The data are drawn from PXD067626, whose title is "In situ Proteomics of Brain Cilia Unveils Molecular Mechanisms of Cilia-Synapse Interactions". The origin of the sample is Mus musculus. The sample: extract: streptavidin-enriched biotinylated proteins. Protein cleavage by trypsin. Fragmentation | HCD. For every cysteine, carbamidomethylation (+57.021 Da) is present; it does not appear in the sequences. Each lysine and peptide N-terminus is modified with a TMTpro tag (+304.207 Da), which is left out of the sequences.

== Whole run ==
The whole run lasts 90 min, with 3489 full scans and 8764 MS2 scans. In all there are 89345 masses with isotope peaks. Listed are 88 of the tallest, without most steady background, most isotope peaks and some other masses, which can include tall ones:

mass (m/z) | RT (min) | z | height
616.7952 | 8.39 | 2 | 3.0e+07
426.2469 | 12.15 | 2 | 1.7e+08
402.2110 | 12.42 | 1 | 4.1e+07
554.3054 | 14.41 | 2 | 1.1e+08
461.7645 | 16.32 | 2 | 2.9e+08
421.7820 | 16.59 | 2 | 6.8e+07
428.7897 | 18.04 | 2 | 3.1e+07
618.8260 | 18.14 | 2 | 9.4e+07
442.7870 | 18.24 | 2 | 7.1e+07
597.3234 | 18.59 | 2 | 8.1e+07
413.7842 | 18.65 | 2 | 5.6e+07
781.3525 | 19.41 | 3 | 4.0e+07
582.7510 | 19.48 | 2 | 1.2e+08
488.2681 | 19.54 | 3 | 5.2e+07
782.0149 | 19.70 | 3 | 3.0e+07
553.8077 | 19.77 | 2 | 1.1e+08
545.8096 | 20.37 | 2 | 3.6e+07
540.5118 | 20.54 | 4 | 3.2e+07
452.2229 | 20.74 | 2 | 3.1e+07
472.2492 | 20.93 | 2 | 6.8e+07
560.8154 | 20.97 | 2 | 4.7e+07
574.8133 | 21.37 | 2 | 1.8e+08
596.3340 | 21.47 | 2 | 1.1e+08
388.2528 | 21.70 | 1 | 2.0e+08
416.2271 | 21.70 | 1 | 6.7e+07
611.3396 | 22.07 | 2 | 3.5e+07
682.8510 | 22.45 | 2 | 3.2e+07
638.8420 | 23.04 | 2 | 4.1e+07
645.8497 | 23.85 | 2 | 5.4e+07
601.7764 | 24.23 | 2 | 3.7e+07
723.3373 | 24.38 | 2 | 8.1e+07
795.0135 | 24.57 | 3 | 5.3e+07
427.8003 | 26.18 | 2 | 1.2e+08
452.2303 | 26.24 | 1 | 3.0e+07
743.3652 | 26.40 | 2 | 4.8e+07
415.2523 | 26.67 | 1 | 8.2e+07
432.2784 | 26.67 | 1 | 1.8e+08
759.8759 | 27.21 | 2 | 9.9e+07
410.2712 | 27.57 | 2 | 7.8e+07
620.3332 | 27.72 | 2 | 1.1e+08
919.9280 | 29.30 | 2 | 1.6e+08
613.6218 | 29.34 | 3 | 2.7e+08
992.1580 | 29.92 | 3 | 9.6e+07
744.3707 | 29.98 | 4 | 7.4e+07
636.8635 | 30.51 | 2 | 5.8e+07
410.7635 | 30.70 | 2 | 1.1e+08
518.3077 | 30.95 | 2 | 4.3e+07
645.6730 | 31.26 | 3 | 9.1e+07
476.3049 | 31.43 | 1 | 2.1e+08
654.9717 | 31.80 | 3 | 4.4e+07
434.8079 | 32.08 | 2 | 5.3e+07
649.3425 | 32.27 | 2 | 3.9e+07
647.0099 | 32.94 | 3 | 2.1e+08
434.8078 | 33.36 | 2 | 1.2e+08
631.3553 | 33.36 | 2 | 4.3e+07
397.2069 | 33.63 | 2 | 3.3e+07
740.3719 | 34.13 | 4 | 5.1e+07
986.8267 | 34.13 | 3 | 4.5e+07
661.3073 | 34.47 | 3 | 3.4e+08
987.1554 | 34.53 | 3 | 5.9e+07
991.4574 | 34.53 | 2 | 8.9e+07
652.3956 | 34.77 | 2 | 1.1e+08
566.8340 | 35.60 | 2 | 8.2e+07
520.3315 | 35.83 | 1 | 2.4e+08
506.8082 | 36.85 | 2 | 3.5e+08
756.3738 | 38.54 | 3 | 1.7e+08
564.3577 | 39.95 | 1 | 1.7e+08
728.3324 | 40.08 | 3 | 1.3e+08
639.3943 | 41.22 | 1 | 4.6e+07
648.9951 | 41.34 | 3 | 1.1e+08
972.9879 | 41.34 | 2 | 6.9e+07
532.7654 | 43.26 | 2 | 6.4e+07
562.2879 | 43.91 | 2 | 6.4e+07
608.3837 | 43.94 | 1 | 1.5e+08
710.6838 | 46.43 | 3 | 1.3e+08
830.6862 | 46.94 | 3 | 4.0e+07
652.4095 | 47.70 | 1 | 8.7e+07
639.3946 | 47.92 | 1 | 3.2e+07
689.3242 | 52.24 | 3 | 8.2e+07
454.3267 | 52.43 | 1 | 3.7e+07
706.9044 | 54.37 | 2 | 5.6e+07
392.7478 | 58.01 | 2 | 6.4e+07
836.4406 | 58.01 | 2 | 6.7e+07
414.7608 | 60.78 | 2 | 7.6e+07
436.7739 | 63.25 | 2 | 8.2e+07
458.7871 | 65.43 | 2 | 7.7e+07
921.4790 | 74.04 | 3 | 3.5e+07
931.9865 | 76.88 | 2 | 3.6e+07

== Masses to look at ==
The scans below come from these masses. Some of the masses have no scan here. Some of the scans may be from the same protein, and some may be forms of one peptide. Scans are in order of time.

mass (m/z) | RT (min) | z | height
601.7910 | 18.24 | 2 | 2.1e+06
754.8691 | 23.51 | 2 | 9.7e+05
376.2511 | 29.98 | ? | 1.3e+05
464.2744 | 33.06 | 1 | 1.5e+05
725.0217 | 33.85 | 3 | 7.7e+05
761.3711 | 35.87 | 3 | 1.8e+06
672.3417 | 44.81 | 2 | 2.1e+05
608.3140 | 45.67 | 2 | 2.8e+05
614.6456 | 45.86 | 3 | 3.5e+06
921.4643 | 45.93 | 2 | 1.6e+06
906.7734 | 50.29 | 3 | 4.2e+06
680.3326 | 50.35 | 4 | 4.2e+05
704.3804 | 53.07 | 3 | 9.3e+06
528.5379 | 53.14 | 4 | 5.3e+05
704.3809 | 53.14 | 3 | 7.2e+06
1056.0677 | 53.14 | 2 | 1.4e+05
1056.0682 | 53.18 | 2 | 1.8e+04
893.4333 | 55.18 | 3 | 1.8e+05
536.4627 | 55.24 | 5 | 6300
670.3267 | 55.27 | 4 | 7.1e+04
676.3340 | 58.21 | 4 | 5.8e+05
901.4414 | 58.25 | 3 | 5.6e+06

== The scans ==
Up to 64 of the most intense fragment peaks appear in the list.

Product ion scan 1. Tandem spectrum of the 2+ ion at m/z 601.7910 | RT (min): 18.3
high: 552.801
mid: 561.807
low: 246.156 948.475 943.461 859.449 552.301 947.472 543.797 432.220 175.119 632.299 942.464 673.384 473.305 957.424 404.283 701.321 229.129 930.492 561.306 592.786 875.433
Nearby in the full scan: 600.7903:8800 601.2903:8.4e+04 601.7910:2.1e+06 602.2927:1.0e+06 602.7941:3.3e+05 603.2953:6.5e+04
Peak annotations:
y1 +R 175.119
y2 +A 246.156
y4 +GE 432.220
y6 +AE 632.299
b1 +V 404.283
b6 957.424
y2-NH3 229.129
y7-H3PO4 701.321
b2-H3PO4 473.305
b4-H3PO4 673.384
b6-H3PO4 859.449
b7-H3PO4 930.492
precursor-H3PO4^2 552.801
precursor-H2O^2 592.786
Candidate sequences: {"VS(ph)AEGEAR": 0.99}
From: Microtubule-associated protein 1B (Map1b, P14873)

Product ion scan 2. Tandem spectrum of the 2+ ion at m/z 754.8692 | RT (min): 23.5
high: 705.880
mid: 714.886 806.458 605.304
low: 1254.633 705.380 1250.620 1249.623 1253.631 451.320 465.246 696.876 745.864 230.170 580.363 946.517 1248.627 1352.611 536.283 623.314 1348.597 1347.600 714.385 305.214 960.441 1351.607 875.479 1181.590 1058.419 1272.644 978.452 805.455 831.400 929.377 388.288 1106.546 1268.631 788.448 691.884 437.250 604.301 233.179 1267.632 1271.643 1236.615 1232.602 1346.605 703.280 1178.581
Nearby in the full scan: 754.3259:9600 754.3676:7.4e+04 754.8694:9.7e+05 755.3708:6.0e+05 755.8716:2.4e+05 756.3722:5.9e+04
Peak annotations:
y1 +K 451.320
y2 +E 580.363
y4 +PE 806.458
b1 +C 465.246
b2 +A 536.283
b3 +S(ph) 703.280
b5 +PE 929.377
b6 +E 1058.419
y4-H2O 788.448
y5-H3PO4 875.479
y6-H3PO4 946.517
b3-H3PO4 605.304
b5-H3PO4 831.400
b6-H3PO4 960.441
a1 437.250
precursor-H3PO4^2 705.880
precursor-H2O^2 745.864
cleaved tag 305.214
Candidate sequences: {"CAS(ph)PEEK": 0.99}
From: Microtubule-associated protein 1B (Map1b, P14873)

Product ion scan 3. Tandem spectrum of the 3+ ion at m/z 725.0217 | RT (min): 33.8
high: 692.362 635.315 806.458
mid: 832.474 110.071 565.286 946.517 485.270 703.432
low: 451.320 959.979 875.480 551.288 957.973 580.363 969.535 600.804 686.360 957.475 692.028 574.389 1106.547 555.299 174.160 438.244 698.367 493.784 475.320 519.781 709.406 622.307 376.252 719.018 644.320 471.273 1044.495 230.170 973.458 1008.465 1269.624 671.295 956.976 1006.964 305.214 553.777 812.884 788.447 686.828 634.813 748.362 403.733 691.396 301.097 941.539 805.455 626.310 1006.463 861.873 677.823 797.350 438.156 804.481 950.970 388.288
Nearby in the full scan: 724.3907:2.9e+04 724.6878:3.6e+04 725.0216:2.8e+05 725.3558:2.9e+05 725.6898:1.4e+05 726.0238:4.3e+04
Relative to scan 2, the neutral mass is about 664.32 Da heavier. The peaks in common include that scan's y1, y2 and y4.
Peak annotations:
y1 +K 451.320
y2 +E 580.363
y3 +E 709.406
y4 +P 806.458
y4^2 403.733
y5 +S(ph) 973.458
y6 +A 1044.495
y8^2 +HC 671.295
b1 +A 376.252
b2 +V 475.320
b3 +V 574.389
b4 +E 703.432
b5 +E 832.474
b6 +H 969.535
b6^2 485.270
b7^2 +C 565.286
b8^2 +A 600.804
b11^2 +S(ph)PE 797.350
b12^2 +E 861.873
y3-H2O 691.396
y4-H2O 788.447
y5-H3PO4 875.480
y5-H3PO4^2 438.244
y6-H3PO4 946.517
y7-H3PO4 1106.547
y7-H3PO4^2 553.777
y8-H3PO4^2 622.307
y9-H3PO4^2 686.828
b9-H3PO4 1269.624
b9-H3PO4^2 635.315
b11-H3PO4^2 748.362
b12-H3PO4^2 812.884
a5 804.481
a6 941.539
precursor-H3PO4^3 692.362
precursor-H2O^3 719.018
imm. H 110.071
cleaved tag 305.214
Candidate sequences: {"AVVEEHCAS(ph)PEEK": 0.99}
From: Microtubule-associated protein 1B (Map1b, P14873)

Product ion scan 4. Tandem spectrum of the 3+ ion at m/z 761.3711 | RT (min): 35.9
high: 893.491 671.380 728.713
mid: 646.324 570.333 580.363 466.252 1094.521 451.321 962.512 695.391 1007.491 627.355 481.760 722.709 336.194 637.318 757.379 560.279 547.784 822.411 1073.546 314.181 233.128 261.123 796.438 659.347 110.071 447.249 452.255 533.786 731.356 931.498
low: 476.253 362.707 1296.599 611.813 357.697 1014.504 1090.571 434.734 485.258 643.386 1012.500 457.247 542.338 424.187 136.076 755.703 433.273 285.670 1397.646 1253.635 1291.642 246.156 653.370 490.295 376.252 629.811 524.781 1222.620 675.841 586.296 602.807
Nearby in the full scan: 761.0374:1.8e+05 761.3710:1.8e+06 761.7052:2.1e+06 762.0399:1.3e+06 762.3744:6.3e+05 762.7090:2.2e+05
Peak annotations:
y1 +K 451.321
y2 +E 580.363
y3 +D 695.391
y4 +T 796.438
y5 +P 893.491
y5^2 447.249
b1 +A 376.252
b2 +G 433.273
b3 +H 570.333
b3^2 285.670
b4 +T 671.380
b4^2 336.194
b6 +PY 931.498
b6^2 466.252
b7^2 +Y 547.784
b8 +Q 1222.620
b8^2 611.813
y6-H3PO4 962.512
y6-H3PO4^2 481.760
y7-H3PO4 1090.571
y8-H3PO4 1253.635
y10-H3PO4^2 757.379
b4-H2O 653.370
b6-H2O^2 457.247
b8-H2O^2 602.807
b9-H3PO4 1291.642
b9-H3PO4^2 646.324
a3 542.338
a4 643.386
precursor-H3PO4^3 728.713
precursor-NH3^3 755.703
int PY-CO 233.128
int PY 261.123
int PYY 424.187
imm. H 110.071
imm. Y 136.076
Candidate sequences: {"AGHTPYYQS(ph)PTDEK": 0.99}
From: Microtubule-associated protein 1B (Map1b, P14873)

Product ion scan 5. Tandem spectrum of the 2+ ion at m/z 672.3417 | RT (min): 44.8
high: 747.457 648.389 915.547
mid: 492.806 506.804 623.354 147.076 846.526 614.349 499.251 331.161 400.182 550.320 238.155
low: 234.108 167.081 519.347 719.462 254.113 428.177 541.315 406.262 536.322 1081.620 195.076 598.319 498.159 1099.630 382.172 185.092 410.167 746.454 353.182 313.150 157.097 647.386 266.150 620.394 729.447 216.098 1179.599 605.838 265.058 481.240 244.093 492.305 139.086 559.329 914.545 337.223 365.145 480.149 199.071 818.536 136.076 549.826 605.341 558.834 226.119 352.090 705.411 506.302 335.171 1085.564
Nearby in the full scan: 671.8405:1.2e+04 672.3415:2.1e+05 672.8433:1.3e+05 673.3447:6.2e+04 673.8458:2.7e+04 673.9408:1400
Peak annotations:
y1 +Q 147.076
y2 +S 234.108
y3 +P 331.161
y4 +S(ph) 498.159
b1 +T 406.262
b2 +L 519.347
b3 +E 648.389
b4 +V 747.457
b5 +V 846.526
y2-H2O 216.098
y3-H2O 313.150
y4-H3PO4 400.182
y4-H2O 480.149
y5-H3PO4 499.251
y6-H3PO4 598.319
b4-H2O 729.447
b6-H3PO4 915.547
b8-H3PO4 1099.630
b8-H2O 1179.599
a3 620.394
a4 719.462
a5 818.536
precursor-H3PO4^2 623.354
int PS-CO 157.097
int PS-H2O 167.081
int PS 185.092
int S(ph)P 265.058
int S(ph)PS 352.090
Candidate sequences: {"TLEVVS(ph)PSQ": 0.99}
From: Microtubule-associated protein 1B (Map1b, P14873)

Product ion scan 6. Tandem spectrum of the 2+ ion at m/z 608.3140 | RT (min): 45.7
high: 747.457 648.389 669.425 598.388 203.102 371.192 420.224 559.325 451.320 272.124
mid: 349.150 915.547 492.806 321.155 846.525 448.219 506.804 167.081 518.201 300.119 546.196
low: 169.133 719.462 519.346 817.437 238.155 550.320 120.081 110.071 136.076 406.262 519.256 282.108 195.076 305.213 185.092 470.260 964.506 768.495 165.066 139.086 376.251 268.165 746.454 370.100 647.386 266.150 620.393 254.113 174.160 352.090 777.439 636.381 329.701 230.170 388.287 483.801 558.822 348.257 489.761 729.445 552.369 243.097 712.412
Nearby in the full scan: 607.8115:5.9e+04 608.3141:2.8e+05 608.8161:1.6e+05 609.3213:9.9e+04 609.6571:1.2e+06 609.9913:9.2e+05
Relative to scan 5, this peptide measures about 128.06 Da lighter. Shared peaks include scan 5's b1, b2, b3, b4 and b5. Moved by the same mass: that scan's y3 to 203.102 (y2 here), y4 to 370.100 (y3 here).
Peak annotations:
y2 +PS 203.102
y3 +S(ph) 370.100
b1 +T 406.262
b2 +L 519.346
b3 +E 648.389
b4 +V 747.457
b5 +V 846.525
y2-H2O 185.092
y3-H3PO4 272.124
y3-H2O 352.090
y4-H3PO4 371.192
y5-H3PO4 470.260
b4-H2O 729.445
b6-H3PO4 915.547
a3 620.393
a4 719.462
precursor-H3PO4^2 559.325
cleaved tag 305.213
Candidate sequences: {"TLEVVS(ph)PS": 0.99}
From: Microtubule-associated protein 1B (Map1b, P14873)

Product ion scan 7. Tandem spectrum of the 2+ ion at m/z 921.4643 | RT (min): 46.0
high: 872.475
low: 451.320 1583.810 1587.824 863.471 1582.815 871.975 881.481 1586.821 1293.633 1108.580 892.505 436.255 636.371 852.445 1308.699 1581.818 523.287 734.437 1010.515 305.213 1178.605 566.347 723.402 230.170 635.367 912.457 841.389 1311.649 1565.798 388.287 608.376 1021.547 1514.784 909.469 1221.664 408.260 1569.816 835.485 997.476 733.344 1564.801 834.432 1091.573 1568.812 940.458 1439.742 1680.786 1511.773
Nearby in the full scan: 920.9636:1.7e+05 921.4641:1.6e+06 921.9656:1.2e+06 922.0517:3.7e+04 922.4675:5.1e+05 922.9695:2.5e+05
Peak annotations:
y1 +K 451.320
y2 +D 566.347
y3 +S(ph) 733.344
b1 +M 436.255
b2 +S 523.287
b3 +I 636.371
b4 +S 723.402
b5 +E 852.445
b6 +G 909.469
b7 +T 1010.515
y3-H3PO4 635.367
y4-H3PO4 734.437
y5-H3PO4 835.485
y6-H3PO4 892.505
y7-H3PO4 1021.547
y8-H3PO4 1108.580
y9-H3PO4 1221.664
y10-H3PO4 1308.699
b5-H2O 834.432
b8-H2O 1091.573
b9-H3PO4 1178.605
b10-H3PO4 1293.633
a1 408.260
a3 608.376
precursor-H3PO4^2 872.475
precursor-H2O^2 912.457
cleaved tag 305.213
Candidate sequences: {"MSISEGTVS(ph)DK": 0.99}
From: Microtubule-associated protein 1B (Map1b, P14873)

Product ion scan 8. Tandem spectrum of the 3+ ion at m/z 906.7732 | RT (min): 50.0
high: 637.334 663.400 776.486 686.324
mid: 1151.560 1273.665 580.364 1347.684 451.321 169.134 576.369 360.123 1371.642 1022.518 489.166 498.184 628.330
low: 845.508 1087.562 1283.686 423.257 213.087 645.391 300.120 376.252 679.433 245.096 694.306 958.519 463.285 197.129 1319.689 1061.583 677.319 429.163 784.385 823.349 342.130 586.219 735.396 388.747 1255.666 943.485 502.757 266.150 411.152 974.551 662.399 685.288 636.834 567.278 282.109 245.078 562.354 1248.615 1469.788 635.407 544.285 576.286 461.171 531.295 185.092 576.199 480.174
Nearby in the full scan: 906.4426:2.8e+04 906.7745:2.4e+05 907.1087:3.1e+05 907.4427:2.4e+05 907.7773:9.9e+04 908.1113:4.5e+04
Peak annotations:
y1 +K 451.321
y2 +E 580.364
y3 +V 679.433
y4 +P 776.486
y4^2 388.747
y5 +S(ph) 943.485
y9 1371.642
y9^2 686.324
y11^2 +PV 784.385
b1 +A 376.252
b2 +S 463.285
b3 +L 576.369
b4 +S 663.400
b7 +PM(ox)D 1022.518
b8 +E 1151.560
b9 +P 1248.615
b10 +V 1347.684
y2-H2O 562.354
y5-H3PO4 845.508
y5-H3PO4^2 423.257
y6-H3PO4 974.551
y7-H3PO4 1061.583
y7-H3PO4^2 531.295
y9-H3PO4 1273.665
y9-H3PO4^2 637.334
y9-H2O^2 677.319
y11-H3PO4 1469.788
y11-H3PO4^2 735.396
b4-H2O 645.391
b7-CH4SO 958.519
b8-CH4SO 1087.562
b10-CH4SO 1283.686
a4 635.407
a10 1319.689
int PV-CO 169.134
int SP 185.092
int PV 197.129
int PD 213.087
int DE 245.078
int PM(ox) 245.096
int PDS-H2O 282.109
int PDS 300.120
int DEP 342.130
int PM(ox)D 360.123
int PDSE 429.163
int PM(ox)DE 489.166
int PM(ox)DEP 586.219
int PM(ox)DEPV 685.288
Candidate sequences: {"ASLSPM(ox)DEPVPDSES(ph)PVEK": 0.98}
From: Microtubule-associated protein 1B (Map1b, P14873)

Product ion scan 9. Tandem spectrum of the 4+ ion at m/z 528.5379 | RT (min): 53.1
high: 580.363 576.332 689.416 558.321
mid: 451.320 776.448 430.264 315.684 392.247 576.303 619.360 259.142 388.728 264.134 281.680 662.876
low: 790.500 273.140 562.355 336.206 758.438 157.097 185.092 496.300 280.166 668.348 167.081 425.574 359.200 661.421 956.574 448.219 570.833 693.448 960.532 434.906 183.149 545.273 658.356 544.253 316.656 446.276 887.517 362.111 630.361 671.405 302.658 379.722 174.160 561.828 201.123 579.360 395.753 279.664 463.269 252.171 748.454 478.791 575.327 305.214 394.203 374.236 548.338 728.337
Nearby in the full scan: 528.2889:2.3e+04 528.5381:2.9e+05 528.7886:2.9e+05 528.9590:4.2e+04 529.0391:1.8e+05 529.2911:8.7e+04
Peak annotations:
y1 +K 451.320
y2 +E 580.363
y3 +I 693.448
y4 +P 790.500
y4^2 395.753
y7^2 +PPS(ph) 576.303
y9^2 +PS 668.348
b1 +S 392.247
b3 +PS 576.332
b4 +L 689.416
b5 +S 776.448
b7 +PS 960.532
y2-H2O 562.355
y2-H2O^2 281.680
y5-H3PO4^2 430.264
y6-H3PO4 956.574
y6-H3PO4^2 478.791
y8-H3PO4^2 570.833
y9-H3PO4^2 619.360
y10-H3PO4^2 662.876
b3-H2O 558.321
b4-H2O 671.405
b5-H2O 758.438
a3 548.338
a4 661.421
a5 748.454
int PS-CO 157.097
int PS-H2O 167.081
int PS 185.092
int SL 201.123
int PPS(ph) 362.111
cleaved tag 305.214
Candidate sequences: {"SPSLSPSPPS(ph)PIEK": 0.98}
From: Microtubule-associated protein 1B (Map1b, P14873)

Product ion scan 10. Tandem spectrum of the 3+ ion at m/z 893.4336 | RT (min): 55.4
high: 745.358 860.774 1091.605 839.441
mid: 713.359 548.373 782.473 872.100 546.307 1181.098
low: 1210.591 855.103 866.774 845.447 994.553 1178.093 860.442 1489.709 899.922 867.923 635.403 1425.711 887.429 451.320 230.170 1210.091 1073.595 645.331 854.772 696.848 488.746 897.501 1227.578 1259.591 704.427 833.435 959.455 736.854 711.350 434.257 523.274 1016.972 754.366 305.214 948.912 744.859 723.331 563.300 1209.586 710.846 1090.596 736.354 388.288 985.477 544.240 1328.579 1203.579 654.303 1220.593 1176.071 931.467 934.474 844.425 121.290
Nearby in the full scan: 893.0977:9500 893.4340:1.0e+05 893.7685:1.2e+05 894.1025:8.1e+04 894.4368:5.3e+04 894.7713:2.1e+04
Peak annotations:
y1 +K 451.320
y2 +P 548.373
y3 +S 635.403
y4 +F 782.473
y5 +D 897.501
y6 +P 994.553
y7 +P 1091.605
y7^2 546.307
b1 +E 434.257
b2 +E 563.300
b3 +C 723.331
b5^2 +PR 488.746
b8^2 +PM(ox)S 654.303
b9^2 +I 710.846
b13^2 948.912
y7-H2O 1073.595
b5-NH3 959.455
b10-H3PO4 1489.709
b10-H3PO4^2 745.358
b13-H3PO4^2 899.922
b15-H3PO4^2 1016.972
precursor-H3PO4^3 860.774
precursor-CH4SO^3 872.100
precursor-H2O^3 887.429
int PPDFS 544.240
cleaved tag 305.214
b9^2 isotope 711.350
Candidate sequences: {"EECPRPM(ox)SIS(ph)PPDFSPK": 0.98}
From: Microtubule-associated protein 1B (Map1b, P14873)

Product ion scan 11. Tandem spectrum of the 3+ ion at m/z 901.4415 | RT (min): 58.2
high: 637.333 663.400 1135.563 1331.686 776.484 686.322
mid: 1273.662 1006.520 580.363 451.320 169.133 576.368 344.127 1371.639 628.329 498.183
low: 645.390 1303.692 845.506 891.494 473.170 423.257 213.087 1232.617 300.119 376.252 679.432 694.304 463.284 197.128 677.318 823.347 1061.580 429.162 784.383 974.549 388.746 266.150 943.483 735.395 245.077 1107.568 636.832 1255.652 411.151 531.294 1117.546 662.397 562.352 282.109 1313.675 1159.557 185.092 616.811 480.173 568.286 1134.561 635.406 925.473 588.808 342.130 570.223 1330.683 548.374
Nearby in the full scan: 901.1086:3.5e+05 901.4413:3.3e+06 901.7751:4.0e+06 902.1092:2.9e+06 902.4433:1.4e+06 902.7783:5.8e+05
Relative to scan 8, this peptide measures about 16.00 Da lighter. Shared peaks include scan 8's y2, y3, y4, y4^2, y5, y9, y9^2 and y11^2. Moved by the same mass: scan 8's b7 to 1006.520, b8 to 1135.563, b9 to 1232.617, b10 to 1331.686.
Peak annotations:
y1 +K 451.320
y2 +E 580.363
y3 +V 679.432
y4 +P 776.484
y4^2 388.746
y5 +S(ph) 943.483
y7 +SE 1159.557
y9 +PD 1371.639
y9^2 686.322
y11^2 +PV 784.383
b1 +A 376.252
b2 +S 463.284
b3 +L 576.368
b4 +S 663.400
b6 +PM 891.494
b7 +D 1006.520
b8 +E 1135.563
b9 +P 1232.617
b10 +V 1331.686
y2-H2O 562.352
y5-H3PO4 845.506
y5-H2O 925.473
y5-H3PO4^2 423.257
y6-H3PO4 974.549
y7-H3PO4 1061.580
y7-H3PO4^2 531.294
y8-H3PO4^2 588.808
y9-H3PO4 1273.662
y9-H3PO4^2 637.333
y9-H2O^2 677.318
y11-H3PO4^2 735.395
b4-H2O 645.390
b8-H2O 1117.546
b10-H2O 1313.675
a3 548.374
a4 635.406
a8 1107.568
a10 1303.692
int PV-CO 169.133
int SP 185.092
int PV 197.128
int PD 213.087
int DE 245.077
int PDS-H2O 282.109
int PDS 300.119
int DEP 342.130
int PMD 344.127
int PDSE 429.162
int PMDE 473.170
int PMDEP 570.223
Candidate sequences: {"ASLSPMDEPVPDSES(ph)PVEK": 0.99}
From: Microtubule-associated protein 1B (Map1b, P14873)

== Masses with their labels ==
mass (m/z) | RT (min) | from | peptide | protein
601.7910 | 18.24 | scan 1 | VS(ph)AEGEAR | Map1b
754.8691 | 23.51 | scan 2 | CAS(ph)PEEK | Map1b
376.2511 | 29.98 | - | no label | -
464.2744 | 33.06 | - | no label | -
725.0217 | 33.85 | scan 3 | AVVEEHCAS(ph)PEEK | Map1b
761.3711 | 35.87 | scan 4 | AGHTPYYQS(ph)PTDEK | Map1b
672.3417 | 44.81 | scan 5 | TLEVVS(ph)PSQ | Map1b
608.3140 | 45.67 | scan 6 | TLEVVS(ph)PS | Map1b
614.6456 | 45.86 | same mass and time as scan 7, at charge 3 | MSISEGTVS(ph)DK | Map1b
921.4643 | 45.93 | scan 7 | MSISEGTVS(ph)DK | Map1b
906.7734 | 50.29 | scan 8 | ASLSPM(ox)DEPVPDSES(ph)PVEK | Map1b
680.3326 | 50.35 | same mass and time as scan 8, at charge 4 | ASLSPM(ox)DEPVPDSES(ph)PVEK | Map1b
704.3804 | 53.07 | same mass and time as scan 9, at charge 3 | SPSLSPSPPS(ph)PIEK | Map1b
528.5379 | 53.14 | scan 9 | SPSLSPSPPS(ph)PIEK | Map1b
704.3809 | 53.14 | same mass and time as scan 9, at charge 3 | SPSLSPSPPS(ph)PIEK | Map1b
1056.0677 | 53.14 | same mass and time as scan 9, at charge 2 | SPSLSPSPPS(ph)PIEK | Map1b
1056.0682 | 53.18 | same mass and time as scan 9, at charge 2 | SPSLSPSPPS(ph)PIEK | Map1b
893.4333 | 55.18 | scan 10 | EECPRPM(ox)SIS(ph)PPDFSPK | Map1b
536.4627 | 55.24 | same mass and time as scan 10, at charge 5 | EECPRPM(ox)SIS(ph)PPDFSPK | Map1b
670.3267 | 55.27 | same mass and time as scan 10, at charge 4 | EECPRPM(ox)SIS(ph)PPDFSPK | Map1b
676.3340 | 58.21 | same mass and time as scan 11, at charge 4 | ASLSPMDEPVPDSES(ph)PVEK | Map1b
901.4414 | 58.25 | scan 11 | ASLSPMDEPVPDSES(ph)PVEK | Map1b

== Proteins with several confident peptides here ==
- Scans 1, 2, 3, 4, 5, 6, 7, 8, 9, 10 and 11: 10 peptides of Microtubule-associated protein 1B (Map1b, P14873). These scans cover residues 1251-1264, 1283-1290, 1299-1320, 1326-1339, 1370-1388, 1515-1525 and 1607-1623 of its 2464 residues.